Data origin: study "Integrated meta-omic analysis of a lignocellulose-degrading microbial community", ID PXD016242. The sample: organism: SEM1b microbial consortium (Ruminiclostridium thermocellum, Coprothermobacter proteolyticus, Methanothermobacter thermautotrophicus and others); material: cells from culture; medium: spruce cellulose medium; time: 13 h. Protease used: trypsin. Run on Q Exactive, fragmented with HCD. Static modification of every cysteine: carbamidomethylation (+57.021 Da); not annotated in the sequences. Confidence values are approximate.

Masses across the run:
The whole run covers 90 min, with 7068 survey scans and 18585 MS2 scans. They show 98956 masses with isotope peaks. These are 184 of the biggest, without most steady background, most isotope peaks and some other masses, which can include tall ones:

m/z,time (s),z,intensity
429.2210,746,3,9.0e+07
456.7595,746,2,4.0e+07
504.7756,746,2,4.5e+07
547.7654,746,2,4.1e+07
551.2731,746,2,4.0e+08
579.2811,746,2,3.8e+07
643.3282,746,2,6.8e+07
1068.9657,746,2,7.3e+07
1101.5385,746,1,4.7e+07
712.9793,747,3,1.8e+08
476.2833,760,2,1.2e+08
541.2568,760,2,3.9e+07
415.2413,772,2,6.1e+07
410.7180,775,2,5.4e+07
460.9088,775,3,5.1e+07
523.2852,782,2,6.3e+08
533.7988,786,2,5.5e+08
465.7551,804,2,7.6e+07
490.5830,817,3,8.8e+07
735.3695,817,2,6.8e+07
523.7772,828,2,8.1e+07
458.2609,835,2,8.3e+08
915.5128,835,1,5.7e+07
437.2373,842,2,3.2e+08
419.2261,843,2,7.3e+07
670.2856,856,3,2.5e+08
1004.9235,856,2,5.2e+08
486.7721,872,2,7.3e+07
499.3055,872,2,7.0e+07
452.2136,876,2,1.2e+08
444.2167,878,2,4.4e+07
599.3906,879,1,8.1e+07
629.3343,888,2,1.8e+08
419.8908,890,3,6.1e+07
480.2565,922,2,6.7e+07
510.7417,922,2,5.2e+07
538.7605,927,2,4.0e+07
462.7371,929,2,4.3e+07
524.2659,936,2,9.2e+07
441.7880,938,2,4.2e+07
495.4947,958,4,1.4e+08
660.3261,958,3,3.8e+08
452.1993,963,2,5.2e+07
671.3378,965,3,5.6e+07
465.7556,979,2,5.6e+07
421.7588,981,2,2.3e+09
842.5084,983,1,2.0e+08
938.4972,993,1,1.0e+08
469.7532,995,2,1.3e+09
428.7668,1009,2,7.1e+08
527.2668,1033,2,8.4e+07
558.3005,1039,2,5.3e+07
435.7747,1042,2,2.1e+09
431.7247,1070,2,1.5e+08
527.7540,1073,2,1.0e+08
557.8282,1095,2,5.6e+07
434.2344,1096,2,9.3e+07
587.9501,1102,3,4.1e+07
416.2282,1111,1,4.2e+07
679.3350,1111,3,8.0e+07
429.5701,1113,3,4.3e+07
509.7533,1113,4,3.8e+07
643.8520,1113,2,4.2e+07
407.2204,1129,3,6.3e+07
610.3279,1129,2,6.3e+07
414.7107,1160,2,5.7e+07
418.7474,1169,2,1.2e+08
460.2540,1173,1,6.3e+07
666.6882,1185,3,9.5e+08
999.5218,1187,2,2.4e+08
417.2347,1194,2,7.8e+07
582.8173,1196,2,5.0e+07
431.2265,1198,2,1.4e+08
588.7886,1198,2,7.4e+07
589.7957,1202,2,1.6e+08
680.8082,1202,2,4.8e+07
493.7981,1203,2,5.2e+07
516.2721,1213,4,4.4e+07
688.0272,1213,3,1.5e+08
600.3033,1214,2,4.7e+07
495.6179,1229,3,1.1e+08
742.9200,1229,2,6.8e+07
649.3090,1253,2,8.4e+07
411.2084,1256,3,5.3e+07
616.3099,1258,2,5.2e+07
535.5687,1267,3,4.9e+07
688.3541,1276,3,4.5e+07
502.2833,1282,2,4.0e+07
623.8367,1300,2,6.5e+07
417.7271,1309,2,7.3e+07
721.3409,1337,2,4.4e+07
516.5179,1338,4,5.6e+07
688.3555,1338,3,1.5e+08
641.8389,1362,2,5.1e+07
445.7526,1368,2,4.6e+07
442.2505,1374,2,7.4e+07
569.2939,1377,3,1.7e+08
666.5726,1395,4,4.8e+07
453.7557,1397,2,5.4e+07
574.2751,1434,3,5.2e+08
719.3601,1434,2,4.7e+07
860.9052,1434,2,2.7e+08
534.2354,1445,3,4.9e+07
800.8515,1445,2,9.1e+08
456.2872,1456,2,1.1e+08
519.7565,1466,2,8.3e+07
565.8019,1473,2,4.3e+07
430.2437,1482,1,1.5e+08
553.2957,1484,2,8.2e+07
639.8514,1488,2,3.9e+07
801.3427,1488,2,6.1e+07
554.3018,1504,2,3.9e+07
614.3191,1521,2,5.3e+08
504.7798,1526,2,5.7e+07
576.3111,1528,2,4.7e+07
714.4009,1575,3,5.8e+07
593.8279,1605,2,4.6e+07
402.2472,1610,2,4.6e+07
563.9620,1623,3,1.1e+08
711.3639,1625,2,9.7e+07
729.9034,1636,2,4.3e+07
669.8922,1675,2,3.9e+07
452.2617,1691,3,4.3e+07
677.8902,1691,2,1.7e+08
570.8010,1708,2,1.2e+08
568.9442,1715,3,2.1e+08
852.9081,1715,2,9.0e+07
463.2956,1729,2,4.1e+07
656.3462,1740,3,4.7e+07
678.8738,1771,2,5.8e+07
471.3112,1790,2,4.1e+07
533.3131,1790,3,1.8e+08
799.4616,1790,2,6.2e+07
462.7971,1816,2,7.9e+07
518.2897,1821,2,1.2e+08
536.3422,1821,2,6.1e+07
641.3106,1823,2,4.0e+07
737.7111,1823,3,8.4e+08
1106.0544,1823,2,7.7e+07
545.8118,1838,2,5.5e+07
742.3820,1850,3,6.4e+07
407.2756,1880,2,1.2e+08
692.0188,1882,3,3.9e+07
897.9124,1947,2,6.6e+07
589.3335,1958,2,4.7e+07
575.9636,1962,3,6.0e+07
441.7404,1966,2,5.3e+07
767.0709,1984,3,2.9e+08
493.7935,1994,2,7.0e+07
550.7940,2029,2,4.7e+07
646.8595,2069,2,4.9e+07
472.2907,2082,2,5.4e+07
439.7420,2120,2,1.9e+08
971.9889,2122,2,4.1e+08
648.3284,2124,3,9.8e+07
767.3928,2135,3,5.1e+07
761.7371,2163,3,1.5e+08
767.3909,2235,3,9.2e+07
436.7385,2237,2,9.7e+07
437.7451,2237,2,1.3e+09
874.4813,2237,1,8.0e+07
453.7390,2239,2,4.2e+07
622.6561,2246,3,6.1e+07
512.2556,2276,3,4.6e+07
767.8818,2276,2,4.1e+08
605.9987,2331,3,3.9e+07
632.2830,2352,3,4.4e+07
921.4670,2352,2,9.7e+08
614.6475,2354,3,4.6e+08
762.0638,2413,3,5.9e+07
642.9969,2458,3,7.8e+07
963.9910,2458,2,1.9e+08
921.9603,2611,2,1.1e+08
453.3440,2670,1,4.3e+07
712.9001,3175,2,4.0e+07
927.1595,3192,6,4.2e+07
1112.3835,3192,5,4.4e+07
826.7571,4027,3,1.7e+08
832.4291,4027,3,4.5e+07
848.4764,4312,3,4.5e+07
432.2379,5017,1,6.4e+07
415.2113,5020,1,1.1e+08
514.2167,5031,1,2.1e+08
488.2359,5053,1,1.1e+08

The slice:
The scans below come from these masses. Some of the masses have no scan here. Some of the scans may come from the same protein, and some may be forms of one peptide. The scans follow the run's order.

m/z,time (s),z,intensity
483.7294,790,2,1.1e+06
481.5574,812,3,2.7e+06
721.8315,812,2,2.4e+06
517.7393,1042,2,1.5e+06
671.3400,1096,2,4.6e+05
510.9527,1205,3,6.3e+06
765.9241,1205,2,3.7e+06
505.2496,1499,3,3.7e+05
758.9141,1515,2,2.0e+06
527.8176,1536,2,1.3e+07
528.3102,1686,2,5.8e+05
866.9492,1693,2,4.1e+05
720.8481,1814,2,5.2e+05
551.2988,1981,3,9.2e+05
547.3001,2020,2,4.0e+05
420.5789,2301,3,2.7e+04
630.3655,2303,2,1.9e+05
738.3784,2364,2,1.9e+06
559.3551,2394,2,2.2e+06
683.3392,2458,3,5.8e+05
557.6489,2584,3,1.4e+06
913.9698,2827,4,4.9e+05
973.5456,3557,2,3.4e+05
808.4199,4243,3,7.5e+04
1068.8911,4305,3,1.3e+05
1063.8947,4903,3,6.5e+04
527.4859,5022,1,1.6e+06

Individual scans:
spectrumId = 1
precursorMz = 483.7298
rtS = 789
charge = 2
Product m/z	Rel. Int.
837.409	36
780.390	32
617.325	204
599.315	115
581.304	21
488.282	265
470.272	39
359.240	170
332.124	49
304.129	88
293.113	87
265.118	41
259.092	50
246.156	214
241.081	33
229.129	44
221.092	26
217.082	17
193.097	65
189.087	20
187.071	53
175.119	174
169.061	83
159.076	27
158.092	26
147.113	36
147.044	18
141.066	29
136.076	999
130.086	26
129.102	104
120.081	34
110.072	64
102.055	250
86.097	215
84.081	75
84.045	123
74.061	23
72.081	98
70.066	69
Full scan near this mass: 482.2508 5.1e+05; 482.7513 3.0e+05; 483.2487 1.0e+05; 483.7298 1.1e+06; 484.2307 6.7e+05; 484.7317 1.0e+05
Proposed sequence: EGYEEIAR - near certain
From: Thymidylate kinase (tmk, B5Y7S6, Coprothermobacter proteolyticus)
Explained peaks: 175.119: y(1), 246.156: y(2), 359.240: y(3), 488.282: y(4), 617.325: y(5), 780.390: y(6), 837.409: y(7), 187.071: b(2), 158.092: y(1)-NH3, 229.129: y(2)-NH3, 470.272: y(4)-H2O, 599.315: y(5)-H2O, 169.061: b(2)-H2O, 332.124: b(3)-H2O, 102.055: a(1), 159.076: a(2), 193.097: internal GY-CO, 221.092: internal GY, 241.081: internal EE-H2O, 259.092: internal EE, 265.118: internal YE-CO, 293.113: internal YE, 84.045: immonium E-H2O, 86.097: immonium L/I, 136.076: immonium Y

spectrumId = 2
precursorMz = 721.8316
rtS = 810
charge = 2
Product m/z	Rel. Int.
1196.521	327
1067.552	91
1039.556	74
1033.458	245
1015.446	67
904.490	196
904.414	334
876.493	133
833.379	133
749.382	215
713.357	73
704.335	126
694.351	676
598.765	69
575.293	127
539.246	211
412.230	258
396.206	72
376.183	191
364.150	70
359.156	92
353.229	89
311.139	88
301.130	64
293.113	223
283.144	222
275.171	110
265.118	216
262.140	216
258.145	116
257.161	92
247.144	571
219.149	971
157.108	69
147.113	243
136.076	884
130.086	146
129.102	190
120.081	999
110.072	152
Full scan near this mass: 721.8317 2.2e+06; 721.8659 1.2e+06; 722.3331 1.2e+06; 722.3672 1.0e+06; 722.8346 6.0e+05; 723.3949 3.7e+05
Proposed sequence: VFYEAEEYHQK - near certain
From: Peptide methionine sulfoxide reductase MsrA (msrA, A0A1H2ZCP2, Tepidimicrobium xylanilyticum)
Explained peaks: 147.113: y(1), 275.171: y(2), 412.230: y(3), 575.293: y(4), 704.335: y(5), 833.379: y(6), 904.414: y(7), 1033.458: y(8), 1196.521: y(9), 598.765: y(9)++, 247.144: b(2), 539.246: b(4), 129.102: y(1)-H2O, 130.086: y(1)-NH3, 257.161: y(2)-H2O, 258.145: y(2)-NH3, 1015.446: y(8)-H2O, 219.149: a(2), 265.118: internal YE-CO, 283.144: internal FY-CO, 293.113: internal YE, 301.130: internal YH, 311.139: internal FY, 364.150: internal YEA, 110.072: immonium H, 120.081: immonium F, 136.076: immonium Y

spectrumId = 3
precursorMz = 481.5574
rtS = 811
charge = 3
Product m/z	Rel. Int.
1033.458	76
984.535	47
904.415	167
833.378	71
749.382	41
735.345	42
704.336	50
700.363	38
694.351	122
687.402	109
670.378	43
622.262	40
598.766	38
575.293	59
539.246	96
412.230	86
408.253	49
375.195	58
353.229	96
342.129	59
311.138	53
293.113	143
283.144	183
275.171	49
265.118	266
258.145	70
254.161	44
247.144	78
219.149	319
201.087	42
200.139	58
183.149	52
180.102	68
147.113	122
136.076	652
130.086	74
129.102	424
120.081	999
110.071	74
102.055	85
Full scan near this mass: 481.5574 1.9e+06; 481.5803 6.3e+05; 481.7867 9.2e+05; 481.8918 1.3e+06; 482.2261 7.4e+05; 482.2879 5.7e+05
Same neutral mass as scan 2, at another charge and at about the same time. Recurring here: that scan's y(2), y(3), y(4), y(5), y(6), y(7), y(8) and y(9)++.
Proposed sequence: VFYEAEEYHQK - near certain
From: Peptide methionine sulfoxide reductase MsrA (msrA, A0A1H2ZCP2, Tepidimicrobium xylanilyticum)
Explained peaks: 147.113: y(1), 275.171: y(2), 412.230: y(3), 575.293: y(4), 704.336: y(5), 833.378: y(6), 904.415: y(7), 1033.458: y(8), 598.766: y(9)++, 247.144: b(2), 539.246: b(4), 129.102: y(1)-H2O, 130.086: y(1)-NH3, 258.145: y(2)-NH3, 219.149: a(2), 201.087: internal EA, 265.118: internal YE-CO, 283.144: internal FY-CO, 293.113: internal YE, 311.138: internal FY, 102.055: immonium E, 110.071: immonium H, 120.081: immonium F, 136.076: immonium Y

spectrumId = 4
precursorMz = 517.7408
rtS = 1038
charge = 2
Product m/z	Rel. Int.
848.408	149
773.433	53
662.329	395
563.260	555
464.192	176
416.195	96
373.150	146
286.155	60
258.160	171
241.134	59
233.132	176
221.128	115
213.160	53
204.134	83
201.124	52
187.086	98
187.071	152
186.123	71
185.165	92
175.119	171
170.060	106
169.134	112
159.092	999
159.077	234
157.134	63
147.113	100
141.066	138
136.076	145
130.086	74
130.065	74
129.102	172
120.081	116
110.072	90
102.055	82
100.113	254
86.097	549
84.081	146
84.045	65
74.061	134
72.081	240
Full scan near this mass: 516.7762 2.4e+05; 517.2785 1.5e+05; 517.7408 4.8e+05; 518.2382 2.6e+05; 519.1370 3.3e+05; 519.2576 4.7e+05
Proposed sequence: GEWVVCER - near certain
From: Thymidylate kinase (tmk, B5Y7S6, Coprothermobacter proteolyticus)
Explained peaks: 175.119: y(1), 464.192: y(3), 563.260: y(4), 662.329: y(5), 848.408: y(6), 187.071: b(2), 373.150: b(3), 416.195: y(6)-NH3++, 159.077: a(2), 258.160: internal WV-CO, 286.155: internal WV, 72.081: immonium V, 84.045: immonium E-H2O, 102.055: immonium E, 159.092: immonium W

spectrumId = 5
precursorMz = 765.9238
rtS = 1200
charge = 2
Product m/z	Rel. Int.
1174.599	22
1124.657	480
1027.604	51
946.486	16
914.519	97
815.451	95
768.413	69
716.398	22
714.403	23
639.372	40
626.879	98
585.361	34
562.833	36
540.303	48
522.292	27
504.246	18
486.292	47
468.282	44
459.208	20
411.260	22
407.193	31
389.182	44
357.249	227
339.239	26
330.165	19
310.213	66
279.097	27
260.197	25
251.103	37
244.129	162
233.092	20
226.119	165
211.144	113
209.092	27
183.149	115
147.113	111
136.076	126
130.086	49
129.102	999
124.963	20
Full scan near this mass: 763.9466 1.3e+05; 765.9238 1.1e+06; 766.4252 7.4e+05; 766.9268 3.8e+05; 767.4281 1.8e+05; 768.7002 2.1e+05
Proposed sequence: YDKPIVTEVEPLK - near certain
From: Peptide methionine sulfoxide reductase MsrA (msrA, A0A1H2ZCP2, Tepidimicrobium xylanilyticum)
Explained peaks: 147.113: y(1), 260.197: y(2), 357.249: y(3), 486.292: y(4), 585.361: y(5), 714.403: y(6), 815.451: y(7), 914.519: y(8), 1027.604: y(9), 1124.657: y(10), 562.833: y(10)++, 626.879: y(11)++, 279.097: b(2), 407.193: b(3), 504.246: b(4), 716.398: b(6), 946.486: b(8), 1174.599: b(10), 129.102: y(1)-H2O, 130.086: y(1)-NH3, 339.239: y(3)-H2O, 468.282: y(4)-H2O, 389.182: b(3)-H2O, 251.103: a(2), 183.149: internal PI-CO, 211.144: internal PI, 244.129: internal DK, 310.213: internal PIV, 330.165: internal VTE, 411.260: internal PIVT, 459.208: internal TEVE, 540.303: internal PIVTE, 639.372: internal PIVTEV, 136.076: immonium Y

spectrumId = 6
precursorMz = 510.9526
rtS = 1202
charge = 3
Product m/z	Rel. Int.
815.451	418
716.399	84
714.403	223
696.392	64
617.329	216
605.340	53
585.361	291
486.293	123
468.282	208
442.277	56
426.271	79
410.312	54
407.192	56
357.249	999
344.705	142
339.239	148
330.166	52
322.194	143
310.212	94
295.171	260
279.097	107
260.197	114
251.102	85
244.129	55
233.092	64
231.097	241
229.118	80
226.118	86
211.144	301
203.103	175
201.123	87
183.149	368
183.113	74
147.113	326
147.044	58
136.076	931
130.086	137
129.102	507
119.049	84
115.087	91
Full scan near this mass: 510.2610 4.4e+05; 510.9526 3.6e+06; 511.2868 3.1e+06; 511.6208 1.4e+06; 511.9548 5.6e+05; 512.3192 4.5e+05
Same neutral mass as scan 5, at another charge and at about the same time. Recurring here: that scan's b(6), y(1), y(2), y(3), y(4), y(5), y(6) and y(7).
Proposed sequence: YDKPIVTEVEPLK - near certain
From: Peptide methionine sulfoxide reductase MsrA (msrA, A0A1H2ZCP2, Tepidimicrobium xylanilyticum)
Explained peaks: 147.113: y(1), 260.197: y(2), 357.249: y(3), 486.293: y(4), 585.361: y(5), 714.403: y(6), 815.451: y(7), 279.097: b(2), 407.192: b(3), 617.329: b(5), 716.399: b(6), 129.102: y(1)-H2O, 130.086: y(1)-NH3, 339.239: y(3)-H2O, 468.282: y(4)-H2O, 696.392: y(6)-H2O, 251.102: a(2), 183.113: internal VT-H2O, 183.149: internal PI-CO, 201.123: internal VT, 203.103: internal TE-CO, 211.144: internal PI, 229.118: internal EV, 231.097: internal TE, 244.129: internal DK, 310.212: internal PIV, 330.166: internal VTE, 136.076: immonium Y

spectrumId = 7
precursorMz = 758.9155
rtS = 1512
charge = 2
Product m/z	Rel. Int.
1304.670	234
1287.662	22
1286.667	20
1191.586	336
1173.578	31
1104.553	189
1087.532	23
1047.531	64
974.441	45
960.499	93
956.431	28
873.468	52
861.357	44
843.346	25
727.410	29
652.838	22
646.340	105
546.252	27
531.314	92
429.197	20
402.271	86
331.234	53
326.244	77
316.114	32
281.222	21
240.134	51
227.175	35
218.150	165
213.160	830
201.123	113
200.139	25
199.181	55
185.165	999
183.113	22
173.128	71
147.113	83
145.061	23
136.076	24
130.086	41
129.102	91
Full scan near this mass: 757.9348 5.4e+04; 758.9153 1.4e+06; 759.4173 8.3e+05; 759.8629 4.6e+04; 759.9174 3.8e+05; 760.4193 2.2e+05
Proposed sequence: VILSGSSNLDEAIAK - near certain
From: Type IV pilus assembly protein PilM (Cthe_0184, A3DBU6, Acetivibrio thermocellus)
Explained peaks: 147.113: y(1), 218.150: y(2), 331.234: y(3), 402.271: y(4), 531.314: y(5), 646.340: y(6), 873.468: y(8), 960.499: y(9), 1047.531: y(10), 1104.553: y(11), 1191.586: y(12), 1304.670: y(13), 652.838: y(13)++, 213.160: b(2), 326.244: b(3), 129.102: y(1)-H2O, 130.086: y(1)-NH3, 200.139: y(2)-H2O, 201.123: y(2)-NH3, 1087.532: y(11)-NH3, 1173.578: y(12)-H2O, 1286.667: y(13)-H2O, 185.165: a(2), 145.061: internal SG, 199.181: internal IL-CO, 227.175: internal IL, 316.114: internal DEA, 429.197: internal LDEA, 1287.662: y(13)-H2O 13C

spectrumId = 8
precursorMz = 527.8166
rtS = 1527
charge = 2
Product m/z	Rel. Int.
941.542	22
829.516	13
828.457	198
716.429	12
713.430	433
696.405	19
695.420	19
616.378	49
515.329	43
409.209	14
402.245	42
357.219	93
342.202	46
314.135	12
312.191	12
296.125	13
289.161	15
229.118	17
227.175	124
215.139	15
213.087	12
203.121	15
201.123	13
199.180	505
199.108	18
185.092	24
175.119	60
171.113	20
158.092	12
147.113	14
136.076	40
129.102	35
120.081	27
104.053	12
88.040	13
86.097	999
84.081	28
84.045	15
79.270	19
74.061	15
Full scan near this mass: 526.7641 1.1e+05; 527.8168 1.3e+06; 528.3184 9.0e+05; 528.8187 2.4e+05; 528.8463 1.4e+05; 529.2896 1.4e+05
Proposed sequence: IIDPTLLNR - near certain
From: Peptide methionine sulfoxide reductase MsrA (msrA, A0A1H2ZCP2, Tepidimicrobium xylanilyticum)
Explained peaks: 175.119: y(1), 289.161: y(2), 402.245: y(3), 515.329: y(4), 616.378: y(5), 713.430: y(6), 357.219: y(6)++, 828.457: y(7), 941.542: y(8), 227.175: b(2), 342.202: b(3), 158.092: y(1)-NH3, 695.420: y(6)-H2O, 696.405: y(6)-NH3, 199.180: a(2), 171.113: internal PT-CO, 185.092: internal DP-CO, 199.108: internal PT, 201.123: internal ID-CO, 213.087: internal DP, 215.139: internal TL, 229.118: internal ID, 296.125: internal DPT-H2O, 312.191: internal PTL, 314.135: internal DPT, 74.061: immonium T, 86.097: immonium L/I, 88.040: immonium D

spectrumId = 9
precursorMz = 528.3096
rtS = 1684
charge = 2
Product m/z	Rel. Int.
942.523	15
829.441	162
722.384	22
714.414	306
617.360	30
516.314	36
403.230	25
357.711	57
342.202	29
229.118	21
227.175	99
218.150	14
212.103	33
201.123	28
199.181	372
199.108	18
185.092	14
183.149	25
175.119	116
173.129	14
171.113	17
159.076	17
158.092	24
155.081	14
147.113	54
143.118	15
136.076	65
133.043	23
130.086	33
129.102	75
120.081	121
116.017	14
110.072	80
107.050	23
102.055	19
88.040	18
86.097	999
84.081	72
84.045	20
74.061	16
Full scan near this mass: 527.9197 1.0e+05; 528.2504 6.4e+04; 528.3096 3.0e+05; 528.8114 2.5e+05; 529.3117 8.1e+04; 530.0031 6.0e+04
Against scan 8, the neutral mass is about 0.99 Da heavier. Shared peaks include that scan's b(2), b(3) and y(1). Moved by the same mass, divided by the ion's charge: that scan's y(3) to 403.230, y(4) to 516.314, y(5) to 617.360, y(6) to 714.414, y(6)++ to 357.711.
Proposed sequence: IIDPTLLN(deam)R - near certain
From: Peptide methionine sulfoxide reductase MsrA (msrA, A0A1H2ZCP2, Tepidimicrobium xylanilyticum)
Explained peaks: 175.119: y(1), 403.230: y(3), 516.314: y(4), 617.360: y(5), 714.414: y(6), 357.711: y(6)++, 829.441: y(7), 942.523: y(8), 227.175: b(2), 342.202: b(3), 158.092: y(1)-NH3, 199.181: a(2), 171.113: internal PT-CO, 199.108: internal PT, 201.123: internal ID-CO, 229.118: internal ID, 74.061: immonium T, 86.097: immonium L/I, 88.040: immonium D

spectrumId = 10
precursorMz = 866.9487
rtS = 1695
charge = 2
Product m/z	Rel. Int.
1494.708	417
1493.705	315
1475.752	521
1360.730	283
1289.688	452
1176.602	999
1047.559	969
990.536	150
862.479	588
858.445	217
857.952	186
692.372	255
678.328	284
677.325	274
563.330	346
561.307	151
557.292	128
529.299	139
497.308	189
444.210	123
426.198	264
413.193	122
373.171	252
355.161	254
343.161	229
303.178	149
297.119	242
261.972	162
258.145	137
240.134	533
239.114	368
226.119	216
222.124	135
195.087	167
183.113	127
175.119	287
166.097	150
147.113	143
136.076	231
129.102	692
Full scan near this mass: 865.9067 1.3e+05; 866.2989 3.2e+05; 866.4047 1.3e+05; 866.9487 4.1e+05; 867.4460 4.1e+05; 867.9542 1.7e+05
Proposed sequence: EKDALEGQGLEFLQR - near certain
From: Thymidylate kinase (tmk, B5Y7S6, Coprothermobacter proteolyticus)
Explained peaks: 175.119: y(1), 303.178: y(2), 563.330: y(4), 692.372: y(5), 862.479: y(7), 990.536: y(8), 1047.559: y(9), 1176.602: y(10), 1289.688: y(11), 1360.730: y(12), 1475.752: y(13), 258.145: b(2), 373.171: b(3), 444.210: b(4), 557.292: b(5), 240.134: b(2)-H2O, 355.161: b(3)-H2O, 426.198: b(4)-H2O, 529.299: a(5)

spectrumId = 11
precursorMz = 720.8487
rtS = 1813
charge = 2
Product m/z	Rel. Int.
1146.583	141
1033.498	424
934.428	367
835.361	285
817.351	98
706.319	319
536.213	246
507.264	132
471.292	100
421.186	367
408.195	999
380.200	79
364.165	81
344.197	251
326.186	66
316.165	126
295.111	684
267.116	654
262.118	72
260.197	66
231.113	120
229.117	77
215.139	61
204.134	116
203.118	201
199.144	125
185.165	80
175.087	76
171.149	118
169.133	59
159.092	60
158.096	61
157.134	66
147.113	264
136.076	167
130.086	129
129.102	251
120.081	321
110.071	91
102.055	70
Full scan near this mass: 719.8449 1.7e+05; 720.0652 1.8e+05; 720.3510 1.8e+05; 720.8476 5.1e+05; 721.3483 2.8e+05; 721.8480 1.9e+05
Proposed sequence: M(ox)FIVVEGIDGCGK - near certain
From: Thymidylate kinase (tmk, B5Y7S6, Coprothermobacter proteolyticus)
Explained peaks: 147.113: y(1), 204.134: y(2), 364.165: y(3), 421.186: y(4), 536.213: y(5), 706.319: y(7), 835.361: y(8), 934.428: y(9), 1033.498: y(10), 1146.583: y(11), 295.111: b(2), 408.195: b(3), 507.264: b(4), 129.102: y(1)-H2O, 130.086: y(1)-NH3, 817.351: y(8)-H2O, 231.113: b(2)-CH4SO, 344.197: b(3)-CH4SO, 267.116: a(2), 380.200: a(3), 171.149: internal VV-CO, 199.144: internal VV, 229.117: internal VE, 102.055: immonium E, 120.081: immonium F

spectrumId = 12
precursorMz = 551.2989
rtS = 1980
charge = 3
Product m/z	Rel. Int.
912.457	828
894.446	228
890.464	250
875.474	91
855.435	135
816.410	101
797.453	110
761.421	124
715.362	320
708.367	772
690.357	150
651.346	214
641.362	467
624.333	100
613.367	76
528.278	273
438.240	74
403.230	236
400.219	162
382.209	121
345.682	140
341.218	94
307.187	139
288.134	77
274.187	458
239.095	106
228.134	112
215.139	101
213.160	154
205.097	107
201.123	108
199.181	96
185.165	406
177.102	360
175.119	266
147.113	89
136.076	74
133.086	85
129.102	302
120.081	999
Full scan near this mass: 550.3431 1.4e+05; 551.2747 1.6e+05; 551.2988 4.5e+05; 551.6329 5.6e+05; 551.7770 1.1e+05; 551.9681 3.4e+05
Proposed sequence: GDKVQLVGFGTFEVR - near certain
From: DNA-binding protein HU-beta (SAMN05660923_01505, A0A1H2XQU2, Tepidimicrobium xylanilyticum)
Explained peaks: 175.119: y(1), 274.187: y(2), 403.230: y(3), 651.346: y(5), 708.367: y(6), 855.435: y(7), 912.457: y(8), 400.219: b(4), 528.278: b(5), 641.362: b(6), 797.453: b(8), 690.357: y(6)-H2O, 345.682: y(6)-H2O++, 894.446: y(8)-H2O, 382.209: b(4)-H2O, 624.333: b(6)-NH3, 613.367: a(6), 177.102: internal GF-CO, 185.165: internal LV-CO, 205.097: internal GF, 213.160: internal LV, 228.134: internal VQ, 341.218: internal VQL, 120.081: immonium F

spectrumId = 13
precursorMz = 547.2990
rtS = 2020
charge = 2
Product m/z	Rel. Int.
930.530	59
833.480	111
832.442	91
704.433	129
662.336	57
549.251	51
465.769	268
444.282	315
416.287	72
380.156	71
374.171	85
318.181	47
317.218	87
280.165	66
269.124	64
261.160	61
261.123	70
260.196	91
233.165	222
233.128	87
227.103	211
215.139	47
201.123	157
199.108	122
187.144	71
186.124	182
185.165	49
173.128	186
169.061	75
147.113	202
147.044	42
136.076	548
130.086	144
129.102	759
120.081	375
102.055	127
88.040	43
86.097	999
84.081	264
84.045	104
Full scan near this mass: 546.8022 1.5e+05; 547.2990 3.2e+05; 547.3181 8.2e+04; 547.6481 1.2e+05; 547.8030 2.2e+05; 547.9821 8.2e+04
Proposed sequence: YPEFIPSLK - near certain
From: Polyketide cyclase/dehydrase superfamily (COPRO5265_0653, B5Y8A5, Coprothermobacter proteolyticus)
Explained peaks: 147.113: y(1), 260.196: y(2), 444.282: y(4), 704.433: y(6), 833.480: y(7), 930.530: y(8), 465.769: y(8)++, 261.123: b(2), 129.102: y(1)-H2O, 130.086: y(1)-NH3, 233.128: a(2), 173.128: internal SL-CO, 199.108: internal PE-CO, 201.123: internal SL, 227.103: internal PE, 233.165: internal FI-CO, 261.160: internal FI, 374.171: internal PEF, 84.045: immonium E-H2O, 84.081: immonium K-NH3, 86.097: immonium L/I, 102.055: immonium E, 120.081: immonium F, 136.076: immonium Y

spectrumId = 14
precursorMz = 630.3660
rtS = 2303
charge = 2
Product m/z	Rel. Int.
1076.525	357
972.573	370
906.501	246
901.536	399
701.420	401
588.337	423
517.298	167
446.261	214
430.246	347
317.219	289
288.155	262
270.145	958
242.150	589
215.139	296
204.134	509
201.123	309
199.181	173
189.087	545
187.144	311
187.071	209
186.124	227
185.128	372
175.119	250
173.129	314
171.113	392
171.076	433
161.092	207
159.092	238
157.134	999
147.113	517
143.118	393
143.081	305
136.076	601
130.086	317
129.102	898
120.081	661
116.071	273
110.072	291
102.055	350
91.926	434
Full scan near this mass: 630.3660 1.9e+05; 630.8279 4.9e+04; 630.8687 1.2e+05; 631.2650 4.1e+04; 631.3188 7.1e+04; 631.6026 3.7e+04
Proposed sequence: STVASLLAAEIGK - near certain
From: Thymidylate kinase (tmk, B5Y7S6, Coprothermobacter proteolyticus)
Explained peaks: 147.113: y(1), 204.134: y(2), 317.219: y(3), 446.261: y(4), 517.298: y(5), 588.337: y(6), 701.420: y(7), 901.536: y(9), 972.573: y(10), 189.087: b(2), 288.155: b(3), 129.102: y(1)-H2O, 130.086: y(1)-NH3, 186.124: y(2)-H2O, 171.076: b(2)-H2O, 270.145: b(3)-H2O, 161.092: a(2), 102.055: immonium E

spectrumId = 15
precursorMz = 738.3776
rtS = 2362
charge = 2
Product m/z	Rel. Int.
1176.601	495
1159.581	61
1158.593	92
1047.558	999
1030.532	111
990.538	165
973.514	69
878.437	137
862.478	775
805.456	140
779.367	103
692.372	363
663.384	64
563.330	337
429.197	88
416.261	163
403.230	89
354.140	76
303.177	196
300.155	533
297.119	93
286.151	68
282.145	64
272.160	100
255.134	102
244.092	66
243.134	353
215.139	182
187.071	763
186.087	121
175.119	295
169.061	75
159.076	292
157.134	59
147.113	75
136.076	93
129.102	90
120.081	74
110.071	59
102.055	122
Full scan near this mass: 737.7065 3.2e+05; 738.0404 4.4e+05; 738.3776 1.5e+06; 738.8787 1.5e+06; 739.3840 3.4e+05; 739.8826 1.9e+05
Compared with scan 10, this peptide measures about 257.14 Da lighter. The peaks in common include scan 10's y(1), y(2), y(4), y(5), y(7), y(8), y(9) and y(10). Shifted by that mass: that scan's b(4) to 187.071 (b(2) here), b(5) to 300.155 (b(3) here).
Proposed sequence: DALEGQGLEFLQR - near certain
From: Thymidylate kinase (tmk, B5Y7S6, Coprothermobacter proteolyticus)
Explained peaks: 175.119: y(1), 303.177: y(2), 416.261: y(3), 563.330: y(4), 692.372: y(5), 805.456: y(6), 403.230: y(6)++, 862.478: y(7), 990.538: y(8), 1047.558: y(9), 1176.601: y(10), 187.071: b(2), 300.155: b(3), 429.197: b(4), 286.151: y(2)-NH3, 973.514: y(8)-NH3, 1030.532: y(9)-NH3, 1158.593: y(10)-H2O, 1159.581: y(10)-NH3, 169.061: b(2)-H2O, 282.145: b(3)-H2O, 159.076: a(2), 272.160: a(3), 186.087: internal GQ, 215.139: internal LE-CO, 243.134: internal LE, 102.055: immonium E, 120.081: immonium F

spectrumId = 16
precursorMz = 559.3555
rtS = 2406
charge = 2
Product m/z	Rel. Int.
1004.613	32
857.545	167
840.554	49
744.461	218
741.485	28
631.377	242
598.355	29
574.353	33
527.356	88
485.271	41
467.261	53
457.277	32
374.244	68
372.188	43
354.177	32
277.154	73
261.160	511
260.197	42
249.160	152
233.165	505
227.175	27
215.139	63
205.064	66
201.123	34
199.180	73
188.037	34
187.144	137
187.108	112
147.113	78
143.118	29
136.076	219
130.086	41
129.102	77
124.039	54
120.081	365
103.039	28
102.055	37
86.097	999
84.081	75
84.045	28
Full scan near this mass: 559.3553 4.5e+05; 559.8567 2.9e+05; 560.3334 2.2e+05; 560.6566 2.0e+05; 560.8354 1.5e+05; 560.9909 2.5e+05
Proposed sequence: IFIIGGGSLLK - near certain
From: Type IV pilus assembly protein PilM (Cthe_0184, A3DBU6, Acetivibrio thermocellus)
Explained peaks: 147.113: y(1), 260.197: y(2), 574.353: y(6), 631.377: y(7), 744.461: y(8), 857.545: y(9), 1004.613: y(10), 261.160: b(2), 374.244: b(3), 129.102: y(1)-H2O, 130.086: y(1)-NH3, 233.165: a(2), 199.180: internal II-CO, 201.123: internal SL, 227.175: internal II, 84.081: immonium K-NH3, 86.097: immonium L/I, 120.081: immonium F

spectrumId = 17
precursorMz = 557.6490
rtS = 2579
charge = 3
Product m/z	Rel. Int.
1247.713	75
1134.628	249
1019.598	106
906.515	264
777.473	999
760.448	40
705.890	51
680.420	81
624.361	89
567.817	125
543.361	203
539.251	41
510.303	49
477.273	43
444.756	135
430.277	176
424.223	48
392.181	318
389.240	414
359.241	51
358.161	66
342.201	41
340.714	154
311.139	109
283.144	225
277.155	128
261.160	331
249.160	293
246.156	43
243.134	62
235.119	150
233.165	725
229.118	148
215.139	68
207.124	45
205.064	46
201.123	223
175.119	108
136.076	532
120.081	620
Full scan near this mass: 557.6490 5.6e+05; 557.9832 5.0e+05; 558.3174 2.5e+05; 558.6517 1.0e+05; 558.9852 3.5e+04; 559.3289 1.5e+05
Proposed sequence: IFYLDIEPHLALAR - near certain
From: Thymidylate kinase (tmk, B5Y7S6, Coprothermobacter proteolyticus)
Explained peaks: 175.119: y(1), 246.156: y(2), 359.241: y(3), 430.277: y(4), 543.361: y(5), 680.420: y(6), 340.714: y(6)++, 777.473: y(7), 389.240: y(7)++, 906.515: y(8), 1019.598: y(9), 510.303: y(9)++, 1134.628: y(10), 567.817: y(10)++, 1247.713: y(11), 624.361: y(11)++, 705.890: y(12)++, 261.160: b(2), 424.223: b(3), 760.448: y(7)-NH3, 444.756: y(8)-H2O++, 233.165: a(2), 201.123: internal LD-CO, 207.124: internal PH-CO, 215.139: internal IE-CO, 229.118: internal LD, 235.119: internal PH, 243.134: internal IE, 249.160: internal YL-CO, 277.155: internal YL, 283.144: internal FY-CO, 311.139: internal FY, 342.201: internal LDI, 358.161: internal DIE, 392.181: internal YLD, 539.251: internal FYLD, 120.081: immonium F, 136.076: immonium Y

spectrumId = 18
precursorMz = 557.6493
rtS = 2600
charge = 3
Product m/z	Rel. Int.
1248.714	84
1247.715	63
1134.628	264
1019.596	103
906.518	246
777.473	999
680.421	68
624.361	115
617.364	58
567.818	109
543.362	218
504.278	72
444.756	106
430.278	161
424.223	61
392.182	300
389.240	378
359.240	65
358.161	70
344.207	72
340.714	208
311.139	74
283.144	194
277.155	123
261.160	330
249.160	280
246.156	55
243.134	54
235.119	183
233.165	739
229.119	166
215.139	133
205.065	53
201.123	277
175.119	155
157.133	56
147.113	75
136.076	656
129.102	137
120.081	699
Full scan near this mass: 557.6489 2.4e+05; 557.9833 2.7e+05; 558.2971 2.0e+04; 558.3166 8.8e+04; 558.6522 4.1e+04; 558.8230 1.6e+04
Same precursor as scan 17 and at about the same time. Shared peaks include scan 17's y(7), y(7)++, y(8), y(9), y(10), y(10)++, y(11) and y(11)++.
Proposed sequence: IFYLDIEPHLALAR - near certain
From: Thymidylate kinase (tmk, B5Y7S6, Coprothermobacter proteolyticus)
Explained peaks: 175.119: y(1), 246.156: y(2), 359.240: y(3), 430.278: y(4), 543.362: y(5), 680.421: y(6), 340.714: y(6)++, 777.473: y(7), 389.240: y(7)++, 906.518: y(8), 1019.596: y(9), 1134.628: y(10), 567.818: y(10)++, 1247.715: y(11), 624.361: y(11)++, 261.160: b(2), 424.223: b(3), 444.756: y(8)-H2O++, 233.165: a(2), 201.123: internal LD-CO, 215.139: internal IE-CO, 229.119: internal LD, 235.119: internal PH, 243.134: internal IE, 249.160: internal YL-CO, 277.155: internal YL, 283.144: internal FY-CO, 311.139: internal FY, 358.161: internal DIE, 392.182: internal YLD, 120.081: immonium F, 136.076: immonium Y, 1248.714: y(11) 13C

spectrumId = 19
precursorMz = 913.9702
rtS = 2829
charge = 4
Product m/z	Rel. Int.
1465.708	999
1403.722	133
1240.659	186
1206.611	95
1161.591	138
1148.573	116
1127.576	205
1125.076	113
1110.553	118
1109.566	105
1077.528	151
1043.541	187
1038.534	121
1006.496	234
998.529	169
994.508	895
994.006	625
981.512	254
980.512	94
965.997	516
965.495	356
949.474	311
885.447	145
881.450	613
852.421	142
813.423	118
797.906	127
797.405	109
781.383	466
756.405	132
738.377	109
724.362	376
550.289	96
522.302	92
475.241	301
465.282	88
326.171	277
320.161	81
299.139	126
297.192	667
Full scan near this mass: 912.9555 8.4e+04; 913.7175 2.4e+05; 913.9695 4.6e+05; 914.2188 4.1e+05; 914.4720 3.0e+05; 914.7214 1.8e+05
Proposed sequence: VFM(ox)IEKVPGKSIDELVQEAIM(ox)SNLPINPDEHK - long shot; VFMIEKVP(ox)GKSIDELVQEAIM(ox)SNLPINPDEHK - long shot
From: Type IV pilus assembly protein PilM (Cthe_0184, A3DBU6, Acetivibrio thermocellus), if the peptide is right
Explained peaks, taking the likeliest candidate: 852.421: y(7), 949.474: y(8), 475.241: y(8)++, 797.906: y(14)++

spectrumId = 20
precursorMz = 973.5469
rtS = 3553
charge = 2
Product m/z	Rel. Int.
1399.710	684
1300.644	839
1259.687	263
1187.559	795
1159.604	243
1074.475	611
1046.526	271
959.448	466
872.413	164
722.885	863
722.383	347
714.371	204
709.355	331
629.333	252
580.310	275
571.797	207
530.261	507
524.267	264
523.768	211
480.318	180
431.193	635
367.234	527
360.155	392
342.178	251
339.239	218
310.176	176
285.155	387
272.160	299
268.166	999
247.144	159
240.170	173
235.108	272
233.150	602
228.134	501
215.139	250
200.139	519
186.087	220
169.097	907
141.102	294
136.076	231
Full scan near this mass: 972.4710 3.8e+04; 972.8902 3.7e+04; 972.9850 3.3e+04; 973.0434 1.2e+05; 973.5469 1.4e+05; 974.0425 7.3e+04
Proposed sequence: NLNSDKLNFLVNAVGITL isolated at M+1 - very likely
From: Type IV pilus assembly protein PilM (Cthe_0184, A3DBU6, Acetivibrio thermocellus)
Explained peaks: 233.150: y(2), 228.134: b(2), 342.178: b(3), 1046.526: b(9), 523.768: b(9)++, 1159.604: b(10), 580.310: b(10)++, 722.383: b(13)++, 215.139: y(2)-H2O, 571.797: b(10)-NH3++, 200.139: a(2), 272.160: internal GIT, 285.155: internal VNA, 524.267: b(9)++ 13C, 722.885: b(13)++ 13C

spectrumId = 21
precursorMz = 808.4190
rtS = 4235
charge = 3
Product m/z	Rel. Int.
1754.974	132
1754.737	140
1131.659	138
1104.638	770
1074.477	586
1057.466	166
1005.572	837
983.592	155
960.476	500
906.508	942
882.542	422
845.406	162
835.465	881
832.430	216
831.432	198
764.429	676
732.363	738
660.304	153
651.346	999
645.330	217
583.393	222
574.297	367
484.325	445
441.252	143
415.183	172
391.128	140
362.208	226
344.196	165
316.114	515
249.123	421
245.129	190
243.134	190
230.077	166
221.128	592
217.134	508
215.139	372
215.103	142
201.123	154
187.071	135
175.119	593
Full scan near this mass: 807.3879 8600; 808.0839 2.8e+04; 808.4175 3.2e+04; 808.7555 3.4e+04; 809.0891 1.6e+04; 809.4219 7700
Proposed sequence: ELIM(ox)ENVDNPFVVAALFTIDR isolated at M+1 - near certain
From: Thymidylate kinase (tmk, B5Y7S6, Coprothermobacter proteolyticus)
Explained peaks: 175.119: y(1), 651.346: y(5), 764.429: y(6), 835.465: y(7), 906.508: y(8), 1005.572: y(9), 1104.638: y(10), 243.134: b(2), 845.406: b(7), 1074.477: b(9), 215.139: a(2), 215.103: internal VD, 217.134: internal PF-CO, 221.128: internal FT-CO, 230.077: internal DN, 245.129: internal PF, 249.123: internal FT, 344.196: internal PFV, 362.208: internal LFT, 391.128: internal M(ox)EN

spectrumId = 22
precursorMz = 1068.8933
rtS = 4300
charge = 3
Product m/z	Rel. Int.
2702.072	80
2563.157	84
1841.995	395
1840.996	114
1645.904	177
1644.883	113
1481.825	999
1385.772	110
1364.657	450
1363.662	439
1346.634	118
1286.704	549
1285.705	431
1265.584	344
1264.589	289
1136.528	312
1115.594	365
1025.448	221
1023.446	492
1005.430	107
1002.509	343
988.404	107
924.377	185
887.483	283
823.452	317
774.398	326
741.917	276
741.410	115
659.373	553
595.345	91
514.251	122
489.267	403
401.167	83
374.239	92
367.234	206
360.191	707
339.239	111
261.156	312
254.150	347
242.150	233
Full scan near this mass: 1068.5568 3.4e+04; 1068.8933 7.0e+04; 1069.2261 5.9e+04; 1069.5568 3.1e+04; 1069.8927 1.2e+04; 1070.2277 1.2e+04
Proposed sequence: GLADYM(ox)EQVLQVPVYPVGLLDIDGIDINK isolated at M+1 - near certain
From: Type IV pilus assembly protein PilM (Cthe_0184, A3DBU6, Acetivibrio thermocellus)
Explained peaks: 261.156: y(2), 374.239: y(3), 489.267: y(4), 659.373: y(6), 774.398: y(7), 887.483: y(8), 1002.509: y(9), 1115.594: y(10), 1285.705: y(12), 1481.825: y(14), 741.410: y(14)++, 1644.883: y(15), 1840.996: y(17), 242.150: b(3), 924.377: b(8), 1023.446: b(9), 1136.528: b(10), 1264.589: b(11), 1363.662: b(12), 1005.430: b(9)-H2O, 1346.634: b(12)-NH3, 254.150: internal PVG, 360.191: internal PVY, 367.234: internal PVGL, 401.167: internal DIDG, 595.345: internal PVGLLD, 741.917: y(14)++ 13C, 1265.584: b(11) 13C, 1286.704: y(12) 13C, 1364.657: b(12) 13C, 1841.995: y(17) 13C

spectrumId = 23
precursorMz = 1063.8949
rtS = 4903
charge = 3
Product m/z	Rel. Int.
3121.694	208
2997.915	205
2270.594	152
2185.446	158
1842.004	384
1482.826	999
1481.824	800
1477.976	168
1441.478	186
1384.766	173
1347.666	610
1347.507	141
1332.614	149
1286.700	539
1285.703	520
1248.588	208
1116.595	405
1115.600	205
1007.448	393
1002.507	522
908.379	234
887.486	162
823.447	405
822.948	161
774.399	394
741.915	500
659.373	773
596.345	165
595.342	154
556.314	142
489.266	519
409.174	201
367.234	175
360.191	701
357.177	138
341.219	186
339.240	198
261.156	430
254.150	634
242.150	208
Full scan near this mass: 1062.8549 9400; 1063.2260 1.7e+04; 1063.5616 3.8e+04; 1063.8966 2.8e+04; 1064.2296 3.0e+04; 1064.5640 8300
Proposed sequence: GLADYMEQVLQVPVYPVGLLDIDGIDINK isolated at M+2 - near certain
From: Type IV pilus assembly protein PilM (Cthe_0184, A3DBU6, Acetivibrio thermocellus)
Explained peaks: 261.156: y(2), 489.266: y(4), 659.373: y(6), 774.399: y(7), 887.486: y(8), 1002.507: y(9), 1115.600: y(10), 1285.703: y(12), 1384.766: y(13), 1481.824: y(14), 822.948: y(15)++, 242.150: b(3), 357.177: b(4), 908.379: b(8), 1007.448: b(9), 1248.588: b(11), 1347.666: b(12), 254.150: internal PVG, 341.219: internal QVL, 360.191: internal PVY, 367.234: internal PVGL, 556.314: internal PVYPV, 595.342: internal PVGLLD, 596.345: internal PVGLLD 13C, 823.447: y(15)++ 13C, 1116.595: y(10) 13C, 1286.700: y(12) 13C, 1482.826: y(14) 13C

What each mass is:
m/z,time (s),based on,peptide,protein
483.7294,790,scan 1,EGYEEIAR,tmk
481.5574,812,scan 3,VFYEAEEYHQK,msrA
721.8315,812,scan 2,VFYEAEEYHQK,msrA
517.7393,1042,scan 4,GEWVVCER,tmk
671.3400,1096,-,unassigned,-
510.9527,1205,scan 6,YDKPIVTEVEPLK,msrA
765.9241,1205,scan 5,YDKPIVTEVEPLK,msrA
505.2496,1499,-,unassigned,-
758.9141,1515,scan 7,VILSGSSNLDEAIAK,Type IV pilus assembly protein PilM (A3DBU6)
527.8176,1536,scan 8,IIDPTLLNR,msrA
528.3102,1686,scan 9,IIDPTLLN(deam)R,msrA
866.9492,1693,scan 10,EKDALEGQGLEFLQR,tmk
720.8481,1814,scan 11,M(ox)FIVVEGIDGCGK,tmk
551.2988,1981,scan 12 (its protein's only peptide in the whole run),GDKVQLVGFGTFEVR,DNA-binding protein HU-beta (A0A1H2XQU2) (rests on one peptide)
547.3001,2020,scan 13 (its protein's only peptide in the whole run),YPEFIPSLK,Polyketide cyclase/dehydrase superfamily (B5Y8A5) (rests on one peptide)
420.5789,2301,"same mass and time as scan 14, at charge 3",STVASLLAAEIGK,tmk
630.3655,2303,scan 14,STVASLLAAEIGK,tmk
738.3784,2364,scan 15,DALEGQGLEFLQR,tmk
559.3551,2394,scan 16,IFIIGGGSLLK,Type IV pilus assembly protein PilM (A3DBU6)
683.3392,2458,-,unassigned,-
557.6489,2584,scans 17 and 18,IFYLDIEPHLALAR,tmk
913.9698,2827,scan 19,VFM(ox)IEKVPGKSIDELVQEAIM(ox)SNLPINPDEHK (only a guess),"Type IV pilus assembly protein PilM (A3DBU6), if the peptide is right"
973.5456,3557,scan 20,NLNSDKLNFLVNAVGITL isolated at M+1,Type IV pilus assembly protein PilM (A3DBU6)
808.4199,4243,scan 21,ELIM(ox)ENVDNPFVVAALFTIDR isolated at M+1,tmk
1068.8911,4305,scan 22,GLADYM(ox)EQVLQVPVYPVGLLDIDGIDINK isolated at M+1,Type IV pilus assembly protein PilM (A3DBU6)
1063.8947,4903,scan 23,GLADYMEQVLQVPVYPVGLLDIDGIDINK isolated at M+2,Type IV pilus assembly protein PilM (A3DBU6)
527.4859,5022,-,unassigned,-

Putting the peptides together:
- Scans 1, 4, 10, 11, 14, 15, 17, 18 and 21: 8 peptides of Thymidylate kinase (tmk, B5Y7S6, Coprothermobacter proteolyticus). These scans cover residues 1-26, 46-66, 81-88, 124-137, 142-156 and 159-166 of its 193 residues.
- Scans 2, 3, 5, 6, 8 and 9: 3 peptides of Peptide methionine sulfoxide reductase MsrA (msrA, A0A1H2ZCP2, Tepidimicrobium xylanilyticum). These scans cover residues 76-84 and 119-142 of its 158 residues.
- Scans 7, 16, 20, 22 and 23: 4 peptides of Type IV pilus assembly protein PilM (Cthe_0184, A3DBU6, Acetivibrio thermocellus). These scans cover residues 229-243 and 310-367 of its 367 residues. Scan 19 may belong here too.